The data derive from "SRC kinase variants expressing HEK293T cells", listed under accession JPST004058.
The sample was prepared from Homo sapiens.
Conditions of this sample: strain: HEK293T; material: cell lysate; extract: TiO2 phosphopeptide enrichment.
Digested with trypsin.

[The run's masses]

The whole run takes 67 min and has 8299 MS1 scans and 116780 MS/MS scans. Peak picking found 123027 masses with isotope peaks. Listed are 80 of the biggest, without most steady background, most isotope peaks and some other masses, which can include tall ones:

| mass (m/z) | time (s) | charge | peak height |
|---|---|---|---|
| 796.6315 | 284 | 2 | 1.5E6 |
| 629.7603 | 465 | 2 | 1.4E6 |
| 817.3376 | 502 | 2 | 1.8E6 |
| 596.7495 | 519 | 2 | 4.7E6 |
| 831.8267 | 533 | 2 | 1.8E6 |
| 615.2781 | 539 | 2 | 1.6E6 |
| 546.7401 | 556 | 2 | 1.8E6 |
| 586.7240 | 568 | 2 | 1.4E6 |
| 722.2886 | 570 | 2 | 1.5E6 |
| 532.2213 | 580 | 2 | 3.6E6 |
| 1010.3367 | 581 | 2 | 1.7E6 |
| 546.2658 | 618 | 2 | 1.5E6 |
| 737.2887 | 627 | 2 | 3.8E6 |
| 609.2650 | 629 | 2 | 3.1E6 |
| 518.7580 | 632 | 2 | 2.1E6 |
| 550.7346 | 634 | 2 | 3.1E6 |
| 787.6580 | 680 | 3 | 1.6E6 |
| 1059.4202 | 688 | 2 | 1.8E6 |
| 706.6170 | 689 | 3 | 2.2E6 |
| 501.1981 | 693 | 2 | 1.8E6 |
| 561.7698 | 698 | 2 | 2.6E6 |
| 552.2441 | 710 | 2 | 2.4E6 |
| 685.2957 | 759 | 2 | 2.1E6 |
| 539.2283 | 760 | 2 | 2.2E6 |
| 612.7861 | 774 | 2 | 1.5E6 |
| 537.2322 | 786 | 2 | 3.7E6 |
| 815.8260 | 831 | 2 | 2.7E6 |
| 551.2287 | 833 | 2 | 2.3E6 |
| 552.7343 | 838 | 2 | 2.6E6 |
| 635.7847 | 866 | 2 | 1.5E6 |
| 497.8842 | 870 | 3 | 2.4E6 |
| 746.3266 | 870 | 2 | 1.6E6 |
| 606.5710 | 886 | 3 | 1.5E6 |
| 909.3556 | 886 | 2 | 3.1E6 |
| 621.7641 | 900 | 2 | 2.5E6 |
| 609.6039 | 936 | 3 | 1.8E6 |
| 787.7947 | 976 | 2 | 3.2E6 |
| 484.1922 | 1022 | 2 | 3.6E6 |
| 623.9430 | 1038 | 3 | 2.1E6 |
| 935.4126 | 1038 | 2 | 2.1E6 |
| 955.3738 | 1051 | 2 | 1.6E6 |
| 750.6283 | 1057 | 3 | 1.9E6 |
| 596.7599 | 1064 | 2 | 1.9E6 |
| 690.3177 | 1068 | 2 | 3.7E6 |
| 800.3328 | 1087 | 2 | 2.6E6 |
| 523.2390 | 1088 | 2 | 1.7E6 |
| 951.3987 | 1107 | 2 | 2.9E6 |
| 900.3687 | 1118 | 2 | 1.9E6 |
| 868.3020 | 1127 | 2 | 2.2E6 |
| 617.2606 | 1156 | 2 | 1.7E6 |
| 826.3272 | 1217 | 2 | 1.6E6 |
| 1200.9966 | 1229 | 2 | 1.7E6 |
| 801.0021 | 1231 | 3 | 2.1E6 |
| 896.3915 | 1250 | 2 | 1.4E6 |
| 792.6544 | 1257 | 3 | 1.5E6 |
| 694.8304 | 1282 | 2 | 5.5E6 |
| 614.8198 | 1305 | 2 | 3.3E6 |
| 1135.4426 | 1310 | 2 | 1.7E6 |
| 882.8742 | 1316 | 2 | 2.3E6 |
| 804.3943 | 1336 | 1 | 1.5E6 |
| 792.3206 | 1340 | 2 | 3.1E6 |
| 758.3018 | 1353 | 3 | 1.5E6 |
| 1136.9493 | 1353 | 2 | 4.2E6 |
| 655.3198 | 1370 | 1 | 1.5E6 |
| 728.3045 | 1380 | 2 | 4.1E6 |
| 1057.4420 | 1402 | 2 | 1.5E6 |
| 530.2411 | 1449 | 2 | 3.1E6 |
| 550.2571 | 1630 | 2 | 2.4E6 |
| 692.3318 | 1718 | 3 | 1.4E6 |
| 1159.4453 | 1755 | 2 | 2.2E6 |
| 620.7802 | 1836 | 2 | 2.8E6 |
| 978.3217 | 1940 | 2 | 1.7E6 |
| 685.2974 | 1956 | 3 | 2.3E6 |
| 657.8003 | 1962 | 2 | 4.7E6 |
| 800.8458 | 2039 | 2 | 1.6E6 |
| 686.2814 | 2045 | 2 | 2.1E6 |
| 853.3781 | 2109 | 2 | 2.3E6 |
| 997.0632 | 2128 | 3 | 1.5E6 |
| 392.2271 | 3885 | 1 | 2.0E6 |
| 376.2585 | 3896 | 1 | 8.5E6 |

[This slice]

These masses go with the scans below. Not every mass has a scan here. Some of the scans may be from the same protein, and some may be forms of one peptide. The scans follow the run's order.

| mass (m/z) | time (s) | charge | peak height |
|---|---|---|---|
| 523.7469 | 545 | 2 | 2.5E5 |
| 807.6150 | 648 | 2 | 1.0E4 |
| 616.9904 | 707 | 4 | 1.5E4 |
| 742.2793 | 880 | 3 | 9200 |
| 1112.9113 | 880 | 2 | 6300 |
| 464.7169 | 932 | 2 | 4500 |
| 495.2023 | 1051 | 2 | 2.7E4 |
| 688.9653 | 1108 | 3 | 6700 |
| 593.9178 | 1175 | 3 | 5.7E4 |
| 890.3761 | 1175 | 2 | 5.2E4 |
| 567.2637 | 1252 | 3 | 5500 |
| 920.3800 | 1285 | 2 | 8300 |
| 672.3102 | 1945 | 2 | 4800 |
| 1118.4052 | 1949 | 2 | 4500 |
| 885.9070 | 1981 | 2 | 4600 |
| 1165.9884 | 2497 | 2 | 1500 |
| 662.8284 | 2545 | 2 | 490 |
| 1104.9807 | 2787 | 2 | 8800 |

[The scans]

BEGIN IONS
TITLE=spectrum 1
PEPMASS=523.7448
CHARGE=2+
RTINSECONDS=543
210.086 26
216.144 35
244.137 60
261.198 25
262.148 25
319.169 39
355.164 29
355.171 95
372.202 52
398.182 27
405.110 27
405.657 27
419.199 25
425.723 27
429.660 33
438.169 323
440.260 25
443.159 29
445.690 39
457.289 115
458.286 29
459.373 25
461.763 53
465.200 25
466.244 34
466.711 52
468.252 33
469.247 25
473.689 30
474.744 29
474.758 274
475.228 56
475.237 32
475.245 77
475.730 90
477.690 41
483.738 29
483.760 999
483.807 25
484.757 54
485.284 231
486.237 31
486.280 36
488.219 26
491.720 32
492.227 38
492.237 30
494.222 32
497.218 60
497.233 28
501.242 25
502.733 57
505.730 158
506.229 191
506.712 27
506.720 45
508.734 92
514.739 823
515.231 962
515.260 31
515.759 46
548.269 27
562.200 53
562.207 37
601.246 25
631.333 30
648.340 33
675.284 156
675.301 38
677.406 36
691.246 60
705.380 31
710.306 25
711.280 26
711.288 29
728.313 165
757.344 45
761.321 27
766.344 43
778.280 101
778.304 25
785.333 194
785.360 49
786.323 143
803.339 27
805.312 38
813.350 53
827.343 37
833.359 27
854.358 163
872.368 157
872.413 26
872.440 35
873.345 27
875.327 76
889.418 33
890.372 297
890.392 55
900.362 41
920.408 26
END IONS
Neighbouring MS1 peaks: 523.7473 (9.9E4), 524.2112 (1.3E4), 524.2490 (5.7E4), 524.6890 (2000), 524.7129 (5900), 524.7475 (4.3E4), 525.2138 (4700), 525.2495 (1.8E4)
Proposed sequence: RSQIY(ph)GSR - almost certain
Fragment ions:
a2 216.144
b2 244.137
y2 262.148
y3 319.169
b3-NH3 355.171
b3 372.202
y7++ 445.690
a4 457.289
b4-NH3 468.252
precursor-H3PO4++ 474.758
b4 485.284
precursor-H2O++ 514.739
precursor-NH3++ 515.231
y4 562.200
y5 675.284
b5-H2O 710.306
b5-NH3 711.288
b5 728.313
b6 785.333
y6-NH3 786.323
y6 803.339
b7-H2O 854.358
b7 872.368
y7-NH3 873.345
y7 890.372

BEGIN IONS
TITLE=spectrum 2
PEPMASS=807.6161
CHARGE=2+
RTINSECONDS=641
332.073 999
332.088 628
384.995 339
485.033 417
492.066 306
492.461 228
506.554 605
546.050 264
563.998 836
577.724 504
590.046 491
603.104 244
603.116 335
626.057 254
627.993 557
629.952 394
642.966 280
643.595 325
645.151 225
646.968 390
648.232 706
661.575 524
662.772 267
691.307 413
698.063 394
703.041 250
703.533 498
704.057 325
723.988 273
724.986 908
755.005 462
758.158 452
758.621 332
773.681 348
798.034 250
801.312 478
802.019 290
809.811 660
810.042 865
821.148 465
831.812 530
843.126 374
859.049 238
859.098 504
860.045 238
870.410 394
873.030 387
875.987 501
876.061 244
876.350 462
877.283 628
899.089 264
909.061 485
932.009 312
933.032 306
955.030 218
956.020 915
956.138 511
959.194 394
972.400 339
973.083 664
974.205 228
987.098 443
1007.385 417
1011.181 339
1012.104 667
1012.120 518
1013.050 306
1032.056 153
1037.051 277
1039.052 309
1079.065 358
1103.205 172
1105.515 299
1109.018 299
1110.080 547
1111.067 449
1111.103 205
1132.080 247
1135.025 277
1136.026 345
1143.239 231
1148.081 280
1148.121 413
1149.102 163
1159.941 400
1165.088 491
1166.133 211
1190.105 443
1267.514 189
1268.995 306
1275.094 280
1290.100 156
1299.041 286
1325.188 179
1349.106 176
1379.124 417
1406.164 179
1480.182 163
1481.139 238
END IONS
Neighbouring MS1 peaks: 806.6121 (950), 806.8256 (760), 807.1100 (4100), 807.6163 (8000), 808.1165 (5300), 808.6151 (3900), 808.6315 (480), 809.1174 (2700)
Proposed sequence: not identified

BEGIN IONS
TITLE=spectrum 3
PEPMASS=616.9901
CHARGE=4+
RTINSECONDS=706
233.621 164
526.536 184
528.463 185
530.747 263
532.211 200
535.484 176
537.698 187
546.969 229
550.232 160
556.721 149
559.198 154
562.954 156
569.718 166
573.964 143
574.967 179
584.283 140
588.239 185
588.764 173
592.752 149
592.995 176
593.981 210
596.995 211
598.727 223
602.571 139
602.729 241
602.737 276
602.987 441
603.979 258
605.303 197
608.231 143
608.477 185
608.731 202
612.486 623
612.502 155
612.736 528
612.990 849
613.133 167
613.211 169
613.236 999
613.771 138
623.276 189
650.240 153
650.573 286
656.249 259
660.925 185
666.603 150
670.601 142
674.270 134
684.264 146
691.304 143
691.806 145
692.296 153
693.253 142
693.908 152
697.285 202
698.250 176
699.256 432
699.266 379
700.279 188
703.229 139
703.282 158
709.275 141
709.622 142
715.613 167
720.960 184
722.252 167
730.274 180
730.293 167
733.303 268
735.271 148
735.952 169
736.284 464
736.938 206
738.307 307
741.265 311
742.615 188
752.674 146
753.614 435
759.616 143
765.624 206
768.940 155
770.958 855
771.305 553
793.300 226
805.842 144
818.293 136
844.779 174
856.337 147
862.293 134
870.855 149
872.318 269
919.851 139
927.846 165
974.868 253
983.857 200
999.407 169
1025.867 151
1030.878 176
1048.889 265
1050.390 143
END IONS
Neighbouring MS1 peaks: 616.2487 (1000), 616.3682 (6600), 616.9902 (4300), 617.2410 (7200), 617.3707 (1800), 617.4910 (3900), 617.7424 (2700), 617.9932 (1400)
Proposed sequence: GPSQEEEDNHS(ph)DEEDRASEPK - about even; alternatively GPSQEEEDNHSDEEDRAS(ph)EPK - about even
Fragment ions (best match):
y9++ 530.747
y20++++ 602.737
y20++++ isotope 602.987
precursor-H2O++++ 612.486
precursor-NH3++++ 612.736
precursor-NH3++++ isotope 612.990
y15+++ 613.236
y16+++ 656.249
y12-H3PO4++ 691.304
y12-H3PO4++ isotope 691.806
b18+++ 698.250
y17+++ 699.266
internal-PSQEEE 700.279
b12++ 703.229
b19+++ 741.265
y19+++ 770.958
y14-H3PO4++ 805.842
b8 872.318
y16-H2O++ 974.868
y16++ 983.857
y17-H3PO4++ 999.407

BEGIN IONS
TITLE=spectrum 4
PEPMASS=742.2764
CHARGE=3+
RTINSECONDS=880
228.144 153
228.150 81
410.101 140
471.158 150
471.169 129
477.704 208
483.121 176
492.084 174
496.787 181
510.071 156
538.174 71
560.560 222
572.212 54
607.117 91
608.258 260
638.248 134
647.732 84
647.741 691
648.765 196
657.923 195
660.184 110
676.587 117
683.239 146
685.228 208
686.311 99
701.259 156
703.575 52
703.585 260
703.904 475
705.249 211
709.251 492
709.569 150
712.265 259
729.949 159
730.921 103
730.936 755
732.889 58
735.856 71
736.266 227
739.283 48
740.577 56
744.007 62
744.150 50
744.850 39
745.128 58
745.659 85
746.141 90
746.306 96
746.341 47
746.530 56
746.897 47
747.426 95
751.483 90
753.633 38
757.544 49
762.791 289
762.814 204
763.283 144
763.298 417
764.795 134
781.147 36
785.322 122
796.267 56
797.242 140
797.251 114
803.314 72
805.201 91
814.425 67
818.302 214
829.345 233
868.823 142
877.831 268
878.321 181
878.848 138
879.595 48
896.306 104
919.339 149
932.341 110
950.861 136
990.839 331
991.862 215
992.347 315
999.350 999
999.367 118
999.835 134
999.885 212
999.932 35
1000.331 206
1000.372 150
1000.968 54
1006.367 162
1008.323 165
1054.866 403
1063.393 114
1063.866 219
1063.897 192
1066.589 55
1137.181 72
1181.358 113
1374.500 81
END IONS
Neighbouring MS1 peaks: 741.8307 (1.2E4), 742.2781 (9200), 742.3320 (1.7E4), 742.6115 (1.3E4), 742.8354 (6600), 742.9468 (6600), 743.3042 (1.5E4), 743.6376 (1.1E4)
Proposed sequence: VQY(ph)TETEPY(ph)HNY(ph)RER - almost certain
Fragment ions:
b3 471.169
y6++ 477.704
b4 572.212
y8++ 647.741
b5-H2O 683.239
b5 701.259
y14+++ 709.251
y9++ 712.265
precursor-H2O+++ 736.266
y10++ 762.791
y10++ isotope 763.298
y11-H2O++ 818.302
y12-H2O++ 868.823
y12++ 877.831
y13-NH3++ 990.839
y13++ 999.350
y14-NH3++ 1054.866
y14++ 1063.393
y14++ isotope 1063.897

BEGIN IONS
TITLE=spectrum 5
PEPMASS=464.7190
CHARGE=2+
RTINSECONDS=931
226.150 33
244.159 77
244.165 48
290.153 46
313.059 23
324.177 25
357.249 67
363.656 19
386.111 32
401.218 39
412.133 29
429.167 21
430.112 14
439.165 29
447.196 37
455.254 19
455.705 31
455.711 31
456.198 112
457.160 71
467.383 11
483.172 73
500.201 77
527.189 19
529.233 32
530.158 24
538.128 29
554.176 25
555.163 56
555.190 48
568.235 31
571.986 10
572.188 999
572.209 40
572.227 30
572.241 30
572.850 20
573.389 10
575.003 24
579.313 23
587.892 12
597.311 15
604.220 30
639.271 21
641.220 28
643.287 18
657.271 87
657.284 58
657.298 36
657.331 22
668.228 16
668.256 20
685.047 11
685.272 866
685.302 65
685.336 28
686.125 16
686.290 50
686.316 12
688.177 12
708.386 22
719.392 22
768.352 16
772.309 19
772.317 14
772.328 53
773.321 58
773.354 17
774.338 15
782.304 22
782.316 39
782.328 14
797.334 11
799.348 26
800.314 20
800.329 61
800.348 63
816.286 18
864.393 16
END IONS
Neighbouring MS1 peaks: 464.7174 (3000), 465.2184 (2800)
Proposed sequence: RGY(ph)DLPK - almost certain
Fragment ions:
y2 244.165
y3 357.249
a3 429.167
y4-NH3 455.254
precursor-H2O++ 455.711
b3 457.160
b4-H2O 554.176
b4-NH3 555.163
b4 572.188
b5 685.272
y6 772.328
b6 782.328

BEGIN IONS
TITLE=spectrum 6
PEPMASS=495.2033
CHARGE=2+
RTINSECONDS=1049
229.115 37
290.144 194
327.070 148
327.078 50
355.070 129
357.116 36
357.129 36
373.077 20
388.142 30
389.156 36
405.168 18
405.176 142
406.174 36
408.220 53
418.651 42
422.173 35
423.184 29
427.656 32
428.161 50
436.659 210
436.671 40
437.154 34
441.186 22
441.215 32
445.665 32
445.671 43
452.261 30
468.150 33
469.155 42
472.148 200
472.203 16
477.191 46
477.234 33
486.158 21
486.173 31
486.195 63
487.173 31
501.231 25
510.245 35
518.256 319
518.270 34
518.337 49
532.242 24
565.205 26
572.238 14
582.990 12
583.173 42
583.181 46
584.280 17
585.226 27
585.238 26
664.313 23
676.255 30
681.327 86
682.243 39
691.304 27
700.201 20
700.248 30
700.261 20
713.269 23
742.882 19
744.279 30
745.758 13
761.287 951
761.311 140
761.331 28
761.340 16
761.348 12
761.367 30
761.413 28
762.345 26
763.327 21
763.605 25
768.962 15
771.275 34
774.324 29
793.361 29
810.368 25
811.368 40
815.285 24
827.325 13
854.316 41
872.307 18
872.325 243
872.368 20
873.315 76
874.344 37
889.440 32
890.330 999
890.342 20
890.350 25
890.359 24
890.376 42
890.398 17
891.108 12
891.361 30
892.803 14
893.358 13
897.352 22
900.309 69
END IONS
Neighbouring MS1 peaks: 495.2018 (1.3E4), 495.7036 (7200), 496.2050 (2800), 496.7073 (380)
Proposed sequence: VEY(ph)LDDR - almost certain
Fragment ions:
b2 229.115
y2 290.144
internal-EY(ph)-H2O 355.070
internal-EY(ph) 373.077
y3-NH3 388.142
y3 405.176
y6-H2O++ 436.659
y6-NH3++ 437.154
y6++ 445.671
b3 472.148
precursor-H2O++ 486.195
y4-NH3 501.231
y4 518.256
b4 585.238
b5-H2O 682.243
b5 700.261
y5 761.287
b6 815.285
y6-H2O 872.325
y6-NH3 873.315
y6 890.330

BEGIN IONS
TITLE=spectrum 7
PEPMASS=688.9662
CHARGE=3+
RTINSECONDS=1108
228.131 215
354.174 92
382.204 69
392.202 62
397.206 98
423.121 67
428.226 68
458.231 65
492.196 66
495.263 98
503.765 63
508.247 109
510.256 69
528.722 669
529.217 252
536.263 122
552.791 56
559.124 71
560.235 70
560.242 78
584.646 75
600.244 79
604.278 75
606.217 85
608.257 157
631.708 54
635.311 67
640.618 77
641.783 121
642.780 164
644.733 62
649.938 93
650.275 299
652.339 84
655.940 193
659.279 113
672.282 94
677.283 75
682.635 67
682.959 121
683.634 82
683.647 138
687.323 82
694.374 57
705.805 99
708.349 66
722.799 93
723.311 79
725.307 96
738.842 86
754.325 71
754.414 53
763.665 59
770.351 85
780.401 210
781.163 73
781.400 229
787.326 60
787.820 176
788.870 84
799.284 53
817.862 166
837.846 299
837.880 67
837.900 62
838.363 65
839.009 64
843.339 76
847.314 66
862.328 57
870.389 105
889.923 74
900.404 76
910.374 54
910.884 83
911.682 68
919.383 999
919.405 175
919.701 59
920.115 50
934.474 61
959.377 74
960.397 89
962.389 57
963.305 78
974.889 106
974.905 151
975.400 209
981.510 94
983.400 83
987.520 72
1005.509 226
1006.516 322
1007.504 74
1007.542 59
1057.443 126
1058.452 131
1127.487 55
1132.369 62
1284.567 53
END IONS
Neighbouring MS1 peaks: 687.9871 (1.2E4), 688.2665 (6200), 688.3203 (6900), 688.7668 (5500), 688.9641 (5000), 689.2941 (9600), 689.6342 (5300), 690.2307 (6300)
Proposed sequence: VQYTETEPY(ph)HNYRER - about even; alternatively VQYTETEPYHNY(ph)RER - about even
Fragment ions (best match):
b2 228.131
y14+++ 655.940
y9++ 672.282
precursor-H2O+++ 682.959
y10++ 722.799
y11++ 787.326
y12++ 837.846
y13-H2O++ 910.374
y13-NH3++ 910.884
y13++ 919.383
y14-NH3++ 974.889
y14++ 983.400

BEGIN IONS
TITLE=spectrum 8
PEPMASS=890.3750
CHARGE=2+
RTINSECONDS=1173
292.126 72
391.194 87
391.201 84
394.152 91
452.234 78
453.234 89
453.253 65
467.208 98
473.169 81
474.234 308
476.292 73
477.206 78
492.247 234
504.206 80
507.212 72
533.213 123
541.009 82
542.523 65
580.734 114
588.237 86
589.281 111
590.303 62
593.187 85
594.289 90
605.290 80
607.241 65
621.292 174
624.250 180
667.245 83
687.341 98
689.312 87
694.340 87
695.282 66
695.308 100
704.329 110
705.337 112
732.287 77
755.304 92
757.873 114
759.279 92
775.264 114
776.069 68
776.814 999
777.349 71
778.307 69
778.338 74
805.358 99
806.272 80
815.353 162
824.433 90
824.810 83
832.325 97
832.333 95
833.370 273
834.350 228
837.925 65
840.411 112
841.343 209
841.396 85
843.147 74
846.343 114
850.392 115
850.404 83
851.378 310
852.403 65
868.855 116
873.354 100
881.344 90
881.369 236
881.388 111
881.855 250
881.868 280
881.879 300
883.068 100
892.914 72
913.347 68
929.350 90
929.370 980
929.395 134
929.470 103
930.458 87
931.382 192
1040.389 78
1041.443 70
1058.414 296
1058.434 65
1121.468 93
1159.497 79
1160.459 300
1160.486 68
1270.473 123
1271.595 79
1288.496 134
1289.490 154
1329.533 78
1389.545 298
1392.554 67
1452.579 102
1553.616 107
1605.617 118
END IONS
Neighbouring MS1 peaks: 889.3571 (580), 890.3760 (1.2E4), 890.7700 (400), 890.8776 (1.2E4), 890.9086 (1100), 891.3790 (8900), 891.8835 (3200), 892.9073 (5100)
Proposed sequence: VQYTETEPY(ph)HNYR - highly likely
Fragment ions:
b3 391.194
y3 452.234
b4-H2O 474.234
b4 492.247
y4 589.281
b5 621.292
y10++ 695.282
b6-H2O 704.329
y11++ 776.814
y5 832.325
b7-H2O 833.370
b7-NH3 834.350
precursor-H3PO4++ 841.396
b7 851.378
precursor-H2O++ 881.369
precursor-NH3++ 881.855
precursor-H2O++ isotope 881.868
y6 929.370
y7-H2O 1040.389
y7 1058.414
y9-H2O 1270.473
y9 1288.496
y9 isotope 1289.490
y10 1389.545
b12 1605.617

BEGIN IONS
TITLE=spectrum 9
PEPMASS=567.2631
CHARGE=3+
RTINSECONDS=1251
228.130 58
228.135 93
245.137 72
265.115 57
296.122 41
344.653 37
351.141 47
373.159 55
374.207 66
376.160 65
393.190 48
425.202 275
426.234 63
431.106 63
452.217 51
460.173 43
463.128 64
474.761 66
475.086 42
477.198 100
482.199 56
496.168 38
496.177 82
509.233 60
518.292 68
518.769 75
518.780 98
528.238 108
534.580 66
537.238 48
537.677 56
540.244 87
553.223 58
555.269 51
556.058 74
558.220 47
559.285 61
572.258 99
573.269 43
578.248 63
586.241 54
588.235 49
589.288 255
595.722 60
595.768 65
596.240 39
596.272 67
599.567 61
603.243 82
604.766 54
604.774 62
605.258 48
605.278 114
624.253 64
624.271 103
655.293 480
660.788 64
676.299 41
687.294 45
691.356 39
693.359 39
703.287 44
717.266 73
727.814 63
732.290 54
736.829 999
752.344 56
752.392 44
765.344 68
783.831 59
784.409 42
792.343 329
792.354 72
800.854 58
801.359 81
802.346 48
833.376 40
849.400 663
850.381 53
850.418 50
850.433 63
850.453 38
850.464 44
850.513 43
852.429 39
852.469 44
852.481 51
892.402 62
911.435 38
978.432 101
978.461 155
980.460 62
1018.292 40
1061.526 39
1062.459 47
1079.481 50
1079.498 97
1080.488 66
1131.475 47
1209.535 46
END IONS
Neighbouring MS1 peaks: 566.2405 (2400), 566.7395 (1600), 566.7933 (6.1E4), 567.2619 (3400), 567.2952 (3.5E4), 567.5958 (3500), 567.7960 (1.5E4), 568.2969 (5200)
Compared with scan 8, this peptide measures about 79.97 Da lighter. The peaks in common include scan 8's y4. Shifted by that mass, divided by the ion's charge: scan 8's y5 to 752.344, y6 to 849.400, y7 to 978.432, y10++ to 655.293, y11++ to 736.829.
Proposed sequence: VQYTETEPYHNYR - almost certain
Fragment ions:
b2 228.135
internal-YT 265.115
y6++ 425.202
y3 452.217
y8++ 540.244
y4-NH3 572.258
y4 589.288
y9-H2O++ 595.768
y9-H2O++ isotope 596.272
y9++ 604.774
y10++ 655.293
y11-H2O++ 727.814
y11++ 736.829
y5 752.344
y12-NH3++ 792.343
y12++ 800.854
y12++ isotope 801.359
b7-H2O 833.376
y6 849.400
y7 978.432
y8-NH3 1062.459
y8 1079.498

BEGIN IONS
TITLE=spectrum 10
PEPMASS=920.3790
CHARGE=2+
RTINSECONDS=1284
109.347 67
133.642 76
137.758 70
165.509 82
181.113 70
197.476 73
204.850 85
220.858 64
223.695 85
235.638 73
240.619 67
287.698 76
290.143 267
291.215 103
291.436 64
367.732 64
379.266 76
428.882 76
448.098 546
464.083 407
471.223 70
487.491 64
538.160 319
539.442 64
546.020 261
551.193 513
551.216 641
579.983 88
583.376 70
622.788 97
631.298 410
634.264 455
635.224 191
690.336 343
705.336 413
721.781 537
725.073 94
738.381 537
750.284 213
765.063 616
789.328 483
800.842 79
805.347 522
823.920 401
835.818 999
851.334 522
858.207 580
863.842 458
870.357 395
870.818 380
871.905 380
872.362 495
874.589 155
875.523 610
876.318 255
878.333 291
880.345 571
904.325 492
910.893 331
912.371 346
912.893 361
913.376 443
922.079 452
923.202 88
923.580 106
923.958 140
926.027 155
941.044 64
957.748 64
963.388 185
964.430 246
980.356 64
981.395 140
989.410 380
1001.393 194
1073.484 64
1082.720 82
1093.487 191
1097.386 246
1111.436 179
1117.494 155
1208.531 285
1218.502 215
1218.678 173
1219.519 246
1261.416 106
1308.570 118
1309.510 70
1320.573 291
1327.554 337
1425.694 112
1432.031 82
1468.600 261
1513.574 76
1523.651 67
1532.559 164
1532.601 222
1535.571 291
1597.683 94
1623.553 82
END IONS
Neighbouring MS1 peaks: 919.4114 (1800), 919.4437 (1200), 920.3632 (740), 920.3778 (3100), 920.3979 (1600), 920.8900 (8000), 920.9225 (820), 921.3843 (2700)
Proposed sequence: LGHY(ph)ATQLQNTY(ph)DR - highly likely
Fragment ions:
y2 290.143
b4 551.193
b7 851.334
y13++ 863.842
y6 876.318
b8 964.430
y7 989.410
y9 1218.502
y11 1532.601

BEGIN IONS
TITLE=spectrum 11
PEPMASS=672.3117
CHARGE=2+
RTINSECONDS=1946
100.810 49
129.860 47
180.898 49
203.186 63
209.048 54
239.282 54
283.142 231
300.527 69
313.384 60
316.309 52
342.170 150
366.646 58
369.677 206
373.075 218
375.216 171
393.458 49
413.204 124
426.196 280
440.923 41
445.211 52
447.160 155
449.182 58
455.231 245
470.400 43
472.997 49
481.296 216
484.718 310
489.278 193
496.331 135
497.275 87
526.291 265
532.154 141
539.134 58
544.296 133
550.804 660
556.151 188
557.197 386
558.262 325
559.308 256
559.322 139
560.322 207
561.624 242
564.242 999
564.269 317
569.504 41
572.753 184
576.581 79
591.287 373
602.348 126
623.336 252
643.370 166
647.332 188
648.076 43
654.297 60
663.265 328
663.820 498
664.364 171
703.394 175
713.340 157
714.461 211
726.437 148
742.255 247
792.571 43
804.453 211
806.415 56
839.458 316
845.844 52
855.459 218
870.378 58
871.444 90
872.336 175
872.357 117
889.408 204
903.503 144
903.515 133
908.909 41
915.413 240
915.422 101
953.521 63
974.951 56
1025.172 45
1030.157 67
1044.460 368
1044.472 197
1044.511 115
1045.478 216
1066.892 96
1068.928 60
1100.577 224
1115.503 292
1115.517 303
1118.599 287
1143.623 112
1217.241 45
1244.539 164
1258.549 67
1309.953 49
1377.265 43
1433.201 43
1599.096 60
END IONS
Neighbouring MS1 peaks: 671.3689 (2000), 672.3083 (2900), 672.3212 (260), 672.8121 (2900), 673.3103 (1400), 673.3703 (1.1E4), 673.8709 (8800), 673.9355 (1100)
Proposed sequence: VEAEY(ph)LSPLDK - highly likely
Fragment ions:
y3 375.216
y9++ 558.262
y5 559.308
b7 872.336
y7 915.422
y8 1044.460
y9 1115.503
y10 1244.539

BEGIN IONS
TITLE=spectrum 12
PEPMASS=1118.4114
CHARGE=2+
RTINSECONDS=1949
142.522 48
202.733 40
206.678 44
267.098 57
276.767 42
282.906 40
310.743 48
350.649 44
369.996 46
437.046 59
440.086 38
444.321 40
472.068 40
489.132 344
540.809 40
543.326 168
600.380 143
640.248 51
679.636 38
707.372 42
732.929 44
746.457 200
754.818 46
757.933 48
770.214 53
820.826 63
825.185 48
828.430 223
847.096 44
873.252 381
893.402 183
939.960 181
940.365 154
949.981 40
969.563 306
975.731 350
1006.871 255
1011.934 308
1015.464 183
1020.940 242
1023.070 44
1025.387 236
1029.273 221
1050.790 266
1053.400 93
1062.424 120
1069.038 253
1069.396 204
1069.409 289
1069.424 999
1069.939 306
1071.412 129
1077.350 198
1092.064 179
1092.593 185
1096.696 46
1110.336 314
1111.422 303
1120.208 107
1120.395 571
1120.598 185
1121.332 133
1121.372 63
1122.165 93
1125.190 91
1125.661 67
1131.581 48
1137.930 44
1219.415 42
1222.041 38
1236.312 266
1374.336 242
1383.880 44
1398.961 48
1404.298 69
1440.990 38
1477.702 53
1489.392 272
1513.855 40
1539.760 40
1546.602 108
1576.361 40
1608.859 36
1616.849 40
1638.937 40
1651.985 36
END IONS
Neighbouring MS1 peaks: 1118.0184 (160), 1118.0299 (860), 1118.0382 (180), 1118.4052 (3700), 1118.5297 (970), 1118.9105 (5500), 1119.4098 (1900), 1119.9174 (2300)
Proposed sequence: NAY(ph)SSSHLEPESSS(ph)QHC(cam)R - less likely; alternatively NAY(ph)SSSHLEPESS(ph)SQHC(cam)R - less likely; alternatively NAY(ph)SSSHLEPES(ph)SSQHC(cam)R - less likely
Fragment ions (best match):
b8 940.365
b9 1069.396
precursor-H3PO4++ 1069.424
y12 1546.602

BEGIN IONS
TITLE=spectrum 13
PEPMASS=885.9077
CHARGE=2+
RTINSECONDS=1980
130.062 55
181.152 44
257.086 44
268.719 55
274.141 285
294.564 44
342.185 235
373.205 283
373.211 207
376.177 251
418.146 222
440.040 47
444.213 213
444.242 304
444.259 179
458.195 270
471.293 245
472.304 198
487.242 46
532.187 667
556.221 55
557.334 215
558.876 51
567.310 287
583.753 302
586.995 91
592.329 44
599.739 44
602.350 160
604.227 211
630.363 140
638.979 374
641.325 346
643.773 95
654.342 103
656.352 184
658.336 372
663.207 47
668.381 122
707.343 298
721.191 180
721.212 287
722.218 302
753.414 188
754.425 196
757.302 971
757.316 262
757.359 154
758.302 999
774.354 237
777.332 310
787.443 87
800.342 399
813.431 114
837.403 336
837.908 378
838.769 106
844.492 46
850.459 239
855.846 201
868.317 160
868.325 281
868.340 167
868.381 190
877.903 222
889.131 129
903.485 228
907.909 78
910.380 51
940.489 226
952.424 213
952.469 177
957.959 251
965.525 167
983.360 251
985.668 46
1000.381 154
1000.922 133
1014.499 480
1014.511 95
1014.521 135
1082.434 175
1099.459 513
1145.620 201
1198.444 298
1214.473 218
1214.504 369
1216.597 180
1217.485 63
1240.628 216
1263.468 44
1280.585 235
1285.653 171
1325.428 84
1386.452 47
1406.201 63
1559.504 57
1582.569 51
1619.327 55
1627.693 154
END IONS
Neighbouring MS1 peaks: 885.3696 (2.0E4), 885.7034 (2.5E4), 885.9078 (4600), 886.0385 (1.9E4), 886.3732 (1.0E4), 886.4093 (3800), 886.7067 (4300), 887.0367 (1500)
Proposed sequence: SSVVALDVDQPGANY(ph)R - almost certain
Fragment ions:
b3 274.141
b4 373.211
y2 418.146
b5 444.242
y3 532.187
b6 557.334
b7-H2O 654.342
b8-H2O 753.414
y6 757.302
y7-NH3 868.340
y8-NH3 983.360
y8 1000.381
b10 1014.511
y9-NH3 1082.434
y9 1099.459
y10 1214.473

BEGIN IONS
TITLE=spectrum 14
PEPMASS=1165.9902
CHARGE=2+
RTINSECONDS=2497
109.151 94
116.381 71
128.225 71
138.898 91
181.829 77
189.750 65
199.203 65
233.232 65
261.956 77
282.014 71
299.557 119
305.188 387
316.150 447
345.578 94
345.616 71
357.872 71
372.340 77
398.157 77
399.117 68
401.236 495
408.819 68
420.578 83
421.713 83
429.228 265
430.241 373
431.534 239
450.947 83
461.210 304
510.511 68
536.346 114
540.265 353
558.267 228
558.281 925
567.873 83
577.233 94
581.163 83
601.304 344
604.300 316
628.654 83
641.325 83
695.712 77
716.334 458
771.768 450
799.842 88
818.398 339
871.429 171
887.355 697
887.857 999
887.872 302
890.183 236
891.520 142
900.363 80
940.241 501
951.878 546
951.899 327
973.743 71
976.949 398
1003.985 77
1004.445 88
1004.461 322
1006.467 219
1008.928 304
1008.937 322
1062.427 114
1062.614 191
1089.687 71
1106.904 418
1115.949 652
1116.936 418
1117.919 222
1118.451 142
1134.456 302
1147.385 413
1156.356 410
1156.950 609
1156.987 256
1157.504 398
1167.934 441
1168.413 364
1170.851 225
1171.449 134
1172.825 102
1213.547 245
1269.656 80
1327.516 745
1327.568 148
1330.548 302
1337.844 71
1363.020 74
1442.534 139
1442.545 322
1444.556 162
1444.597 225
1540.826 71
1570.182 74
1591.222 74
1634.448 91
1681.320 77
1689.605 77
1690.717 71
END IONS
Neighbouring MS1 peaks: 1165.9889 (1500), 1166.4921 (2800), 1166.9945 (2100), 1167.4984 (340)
Proposed sequence: DTVLEPYADPYY(ph)DYEIER - about even; alternatively DTVLEPYADPY(ph)YDYEIER - less likely; alternatively DTVLEPYADPYYDY(ph)EIER - less likely
Fragment ions (best match):
b3 316.150
a4 401.236
b4 429.228
b5-H2O 540.265
b5 558.281
b7 818.398
b8-H2O 871.429
y13++ 887.355
y13++ isotope 887.857
y14++ 951.878
b9 1004.461
precursor-H2O++ 1156.987
y9 1327.516
y10 1442.545

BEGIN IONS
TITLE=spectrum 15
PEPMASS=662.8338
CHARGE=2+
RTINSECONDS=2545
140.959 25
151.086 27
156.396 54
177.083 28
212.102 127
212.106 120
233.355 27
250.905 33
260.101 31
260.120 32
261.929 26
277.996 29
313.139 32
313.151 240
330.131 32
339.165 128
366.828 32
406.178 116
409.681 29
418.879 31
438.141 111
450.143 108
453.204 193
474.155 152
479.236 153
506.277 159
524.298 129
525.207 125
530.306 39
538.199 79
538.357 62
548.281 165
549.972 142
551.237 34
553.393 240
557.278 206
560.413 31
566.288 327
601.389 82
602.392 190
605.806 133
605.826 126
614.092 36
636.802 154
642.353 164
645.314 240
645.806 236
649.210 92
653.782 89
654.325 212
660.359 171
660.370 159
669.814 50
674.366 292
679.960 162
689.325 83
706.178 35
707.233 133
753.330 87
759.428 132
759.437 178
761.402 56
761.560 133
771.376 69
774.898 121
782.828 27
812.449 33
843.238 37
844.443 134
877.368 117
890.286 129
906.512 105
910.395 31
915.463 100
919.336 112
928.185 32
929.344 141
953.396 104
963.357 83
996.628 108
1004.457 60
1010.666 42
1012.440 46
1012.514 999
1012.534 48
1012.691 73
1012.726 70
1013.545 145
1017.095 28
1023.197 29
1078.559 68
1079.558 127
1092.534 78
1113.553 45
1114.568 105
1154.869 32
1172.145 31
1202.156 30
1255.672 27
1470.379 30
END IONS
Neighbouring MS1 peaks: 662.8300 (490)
Proposed sequence: NPTPAY(ph)LDLLK - almost certain
Fragment ions:
b2 212.102
b3 313.151
internal-PAY(ph)L 525.207
y9-H2O++ 548.281
y9++ 557.278
y5 601.389
y10++ 605.806
precursor-NH3++ 654.325
b6-NH3 707.233
y7 915.463
y8 1012.514
y9 1113.553

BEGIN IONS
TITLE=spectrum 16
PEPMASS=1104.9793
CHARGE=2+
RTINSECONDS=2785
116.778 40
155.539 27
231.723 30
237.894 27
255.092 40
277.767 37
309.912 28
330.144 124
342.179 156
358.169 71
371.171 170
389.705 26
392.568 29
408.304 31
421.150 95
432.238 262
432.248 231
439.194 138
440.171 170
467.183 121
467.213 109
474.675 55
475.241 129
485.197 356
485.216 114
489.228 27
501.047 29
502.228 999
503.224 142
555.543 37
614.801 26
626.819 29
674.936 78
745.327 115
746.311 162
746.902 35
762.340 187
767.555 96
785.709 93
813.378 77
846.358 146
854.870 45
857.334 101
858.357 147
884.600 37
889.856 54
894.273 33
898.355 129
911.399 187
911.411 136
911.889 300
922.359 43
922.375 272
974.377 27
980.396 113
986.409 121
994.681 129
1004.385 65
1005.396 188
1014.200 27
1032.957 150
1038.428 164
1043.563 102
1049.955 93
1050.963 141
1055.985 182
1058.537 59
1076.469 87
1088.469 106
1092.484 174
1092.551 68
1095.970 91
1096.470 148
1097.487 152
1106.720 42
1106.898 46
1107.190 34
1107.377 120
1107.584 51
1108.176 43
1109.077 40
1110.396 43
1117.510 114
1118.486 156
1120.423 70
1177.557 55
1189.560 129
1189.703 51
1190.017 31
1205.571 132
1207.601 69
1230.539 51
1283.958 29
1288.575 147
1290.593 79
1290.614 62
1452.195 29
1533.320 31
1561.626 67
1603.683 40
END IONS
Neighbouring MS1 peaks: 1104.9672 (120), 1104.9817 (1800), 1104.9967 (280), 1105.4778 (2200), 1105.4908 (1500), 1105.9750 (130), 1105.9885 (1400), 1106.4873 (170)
Proposed sequence: SGSGVNPYC(cam)GLIEEAY(ph)GLDK - highly likely
Fragment ions:
y4 432.248
b6-NH3 485.197
b6 502.228
b8-NH3 745.327
y6 746.311
b8 762.340
y15++ 911.399
b9 922.375
y18++ 1032.957
precursor-H3PO4++ 1055.985
b11 1092.484
precursor-H2O++ 1095.970
precursor-NH3++ 1096.470
b12 1205.571

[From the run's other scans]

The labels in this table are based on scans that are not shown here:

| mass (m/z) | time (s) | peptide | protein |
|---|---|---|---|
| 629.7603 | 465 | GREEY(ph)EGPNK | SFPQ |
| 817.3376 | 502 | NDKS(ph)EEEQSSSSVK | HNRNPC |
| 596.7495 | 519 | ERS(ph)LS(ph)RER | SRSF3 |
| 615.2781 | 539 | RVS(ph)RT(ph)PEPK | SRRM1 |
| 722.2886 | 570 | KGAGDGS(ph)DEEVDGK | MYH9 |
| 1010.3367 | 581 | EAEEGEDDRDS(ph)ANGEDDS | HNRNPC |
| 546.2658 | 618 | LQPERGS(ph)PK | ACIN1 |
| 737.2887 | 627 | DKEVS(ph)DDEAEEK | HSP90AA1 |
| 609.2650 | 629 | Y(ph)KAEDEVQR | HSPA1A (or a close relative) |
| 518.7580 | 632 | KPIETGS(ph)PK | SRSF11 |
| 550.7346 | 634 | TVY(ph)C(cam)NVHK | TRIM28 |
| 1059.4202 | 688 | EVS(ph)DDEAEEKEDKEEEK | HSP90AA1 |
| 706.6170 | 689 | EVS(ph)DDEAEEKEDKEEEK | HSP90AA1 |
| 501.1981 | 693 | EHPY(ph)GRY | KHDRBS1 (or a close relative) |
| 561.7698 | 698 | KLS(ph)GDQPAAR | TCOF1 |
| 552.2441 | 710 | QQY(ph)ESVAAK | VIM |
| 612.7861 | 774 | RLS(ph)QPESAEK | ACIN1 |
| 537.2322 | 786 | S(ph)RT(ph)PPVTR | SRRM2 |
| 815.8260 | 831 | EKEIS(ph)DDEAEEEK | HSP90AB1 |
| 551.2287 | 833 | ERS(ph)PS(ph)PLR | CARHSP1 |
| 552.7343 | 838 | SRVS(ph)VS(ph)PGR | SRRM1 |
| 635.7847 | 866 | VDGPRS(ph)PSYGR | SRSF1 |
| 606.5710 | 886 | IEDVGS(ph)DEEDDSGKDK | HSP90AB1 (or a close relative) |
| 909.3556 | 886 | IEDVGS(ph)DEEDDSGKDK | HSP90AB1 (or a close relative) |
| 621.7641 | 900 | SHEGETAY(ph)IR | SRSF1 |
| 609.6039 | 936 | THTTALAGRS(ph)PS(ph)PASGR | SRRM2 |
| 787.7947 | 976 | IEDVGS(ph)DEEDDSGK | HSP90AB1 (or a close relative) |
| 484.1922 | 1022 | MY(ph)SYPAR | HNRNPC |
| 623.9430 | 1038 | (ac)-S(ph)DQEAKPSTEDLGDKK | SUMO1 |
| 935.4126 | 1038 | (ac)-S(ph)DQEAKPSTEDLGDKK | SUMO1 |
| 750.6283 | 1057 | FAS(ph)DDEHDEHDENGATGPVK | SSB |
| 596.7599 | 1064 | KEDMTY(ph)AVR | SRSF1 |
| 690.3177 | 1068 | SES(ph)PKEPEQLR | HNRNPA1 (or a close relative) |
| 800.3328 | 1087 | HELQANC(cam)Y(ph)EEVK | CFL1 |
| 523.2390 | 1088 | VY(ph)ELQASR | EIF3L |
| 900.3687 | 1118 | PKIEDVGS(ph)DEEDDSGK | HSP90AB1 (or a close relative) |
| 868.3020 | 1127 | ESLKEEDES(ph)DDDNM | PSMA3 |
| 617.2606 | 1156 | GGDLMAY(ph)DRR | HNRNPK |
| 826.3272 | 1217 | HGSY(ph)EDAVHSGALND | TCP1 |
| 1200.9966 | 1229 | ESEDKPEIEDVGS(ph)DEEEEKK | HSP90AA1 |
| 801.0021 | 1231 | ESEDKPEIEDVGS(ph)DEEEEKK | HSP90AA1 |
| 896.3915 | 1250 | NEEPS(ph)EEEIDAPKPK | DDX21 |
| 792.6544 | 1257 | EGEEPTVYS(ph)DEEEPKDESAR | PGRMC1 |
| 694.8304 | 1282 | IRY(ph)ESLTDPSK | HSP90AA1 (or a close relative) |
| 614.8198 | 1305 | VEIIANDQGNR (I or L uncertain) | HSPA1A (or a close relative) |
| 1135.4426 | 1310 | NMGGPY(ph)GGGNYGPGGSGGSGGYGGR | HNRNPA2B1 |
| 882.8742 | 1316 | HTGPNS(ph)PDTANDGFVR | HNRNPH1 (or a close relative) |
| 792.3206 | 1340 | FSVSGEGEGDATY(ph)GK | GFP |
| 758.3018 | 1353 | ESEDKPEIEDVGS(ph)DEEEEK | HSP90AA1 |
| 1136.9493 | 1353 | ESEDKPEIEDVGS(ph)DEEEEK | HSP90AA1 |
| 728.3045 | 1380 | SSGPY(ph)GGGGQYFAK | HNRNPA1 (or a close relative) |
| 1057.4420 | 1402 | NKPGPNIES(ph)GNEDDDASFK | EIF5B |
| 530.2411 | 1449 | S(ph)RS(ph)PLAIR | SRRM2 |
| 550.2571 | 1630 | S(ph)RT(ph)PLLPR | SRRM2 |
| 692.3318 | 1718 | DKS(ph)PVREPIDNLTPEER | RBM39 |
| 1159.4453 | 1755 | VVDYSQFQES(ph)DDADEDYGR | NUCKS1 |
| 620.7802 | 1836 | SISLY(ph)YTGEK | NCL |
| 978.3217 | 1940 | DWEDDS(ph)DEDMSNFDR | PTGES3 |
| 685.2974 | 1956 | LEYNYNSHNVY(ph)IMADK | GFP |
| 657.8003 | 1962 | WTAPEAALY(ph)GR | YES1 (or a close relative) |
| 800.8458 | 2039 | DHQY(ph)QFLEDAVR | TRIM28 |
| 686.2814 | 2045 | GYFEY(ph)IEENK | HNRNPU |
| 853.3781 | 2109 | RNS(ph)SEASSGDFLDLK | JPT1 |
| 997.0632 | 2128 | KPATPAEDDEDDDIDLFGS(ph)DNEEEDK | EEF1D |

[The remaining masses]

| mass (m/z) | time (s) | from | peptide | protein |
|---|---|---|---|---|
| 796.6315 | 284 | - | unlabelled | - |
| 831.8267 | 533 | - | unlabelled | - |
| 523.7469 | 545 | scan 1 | RSQIY(ph)GSR | XRCC6 |
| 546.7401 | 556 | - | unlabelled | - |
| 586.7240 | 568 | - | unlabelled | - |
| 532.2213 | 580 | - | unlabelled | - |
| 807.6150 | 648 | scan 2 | unlabelled | - |
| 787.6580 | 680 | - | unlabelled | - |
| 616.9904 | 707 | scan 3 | GPSQEEEDNHS(ph)DEEDRASEPK (site uncertain) | ZC3H18 |
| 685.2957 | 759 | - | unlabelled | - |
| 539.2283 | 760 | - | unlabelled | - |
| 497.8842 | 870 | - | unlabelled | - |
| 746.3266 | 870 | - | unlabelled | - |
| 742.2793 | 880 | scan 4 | VQY(ph)TETEPY(ph)HNY(ph)RER | ZC3H18 |
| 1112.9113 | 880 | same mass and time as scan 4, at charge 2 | VQY(ph)TETEPY(ph)HNY(ph)RER | ZC3H18 |
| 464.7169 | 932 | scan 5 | RGY(ph)DLPK | ZNF217 |
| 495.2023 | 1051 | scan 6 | VEY(ph)LDDR | TP53 |
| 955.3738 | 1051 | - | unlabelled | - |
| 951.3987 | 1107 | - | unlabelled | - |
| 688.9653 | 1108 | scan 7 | VQYTETEPY(ph)HNYRER (site uncertain) | ZC3H18 |
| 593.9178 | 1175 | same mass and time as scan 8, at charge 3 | VQYTETEPY(ph)HNYR | ZC3H18 |
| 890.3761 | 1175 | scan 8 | VQYTETEPY(ph)HNYR | ZC3H18 |
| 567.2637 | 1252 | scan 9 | VQYTETEPYHNYR | ZC3H18 |
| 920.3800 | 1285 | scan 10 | LGHY(ph)ATQLQNTY(ph)DR | STAT5B |
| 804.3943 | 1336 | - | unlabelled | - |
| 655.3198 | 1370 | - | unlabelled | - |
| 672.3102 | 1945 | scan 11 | VEAEY(ph)LSPLDK | ZNF217 |
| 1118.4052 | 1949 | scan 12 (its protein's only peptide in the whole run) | NAY(ph)SSSHLEPESSS(ph)QHC(cam)R (only a guess) | FRMD4B, if the peptide is right (rests on one peptide) |
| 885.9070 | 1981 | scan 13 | SSVVALDVDQPGANY(ph)R | ZNF217 |
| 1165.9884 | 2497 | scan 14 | DTVLEPYADPYY(ph)DYEIER (site uncertain) | ZC3H18 |
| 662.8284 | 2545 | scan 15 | NPTPAY(ph)LDLLK | ZNF217 |
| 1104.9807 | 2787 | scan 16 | SGSGVNPYC(cam)GLIEEAY(ph)GLDK | KPNA6 |
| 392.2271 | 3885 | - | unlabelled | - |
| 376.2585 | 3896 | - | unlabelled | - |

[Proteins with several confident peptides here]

- Scans 3, 4, 7, 8, 9 and 14: 4 peptides of Zinc finger CCCH domain-containing protein 18 (ZC3H18, Q86VM9). These scans cover residues 57-77, 361-378 and 390-404 of its 953 residues.
- Scans 5, 11, 13 and 15: 4 peptides of Zinc finger protein 217 (ZNF217, O75362). These scans cover residues 100-110, 617-627 and 922-944 of its 1048 residues.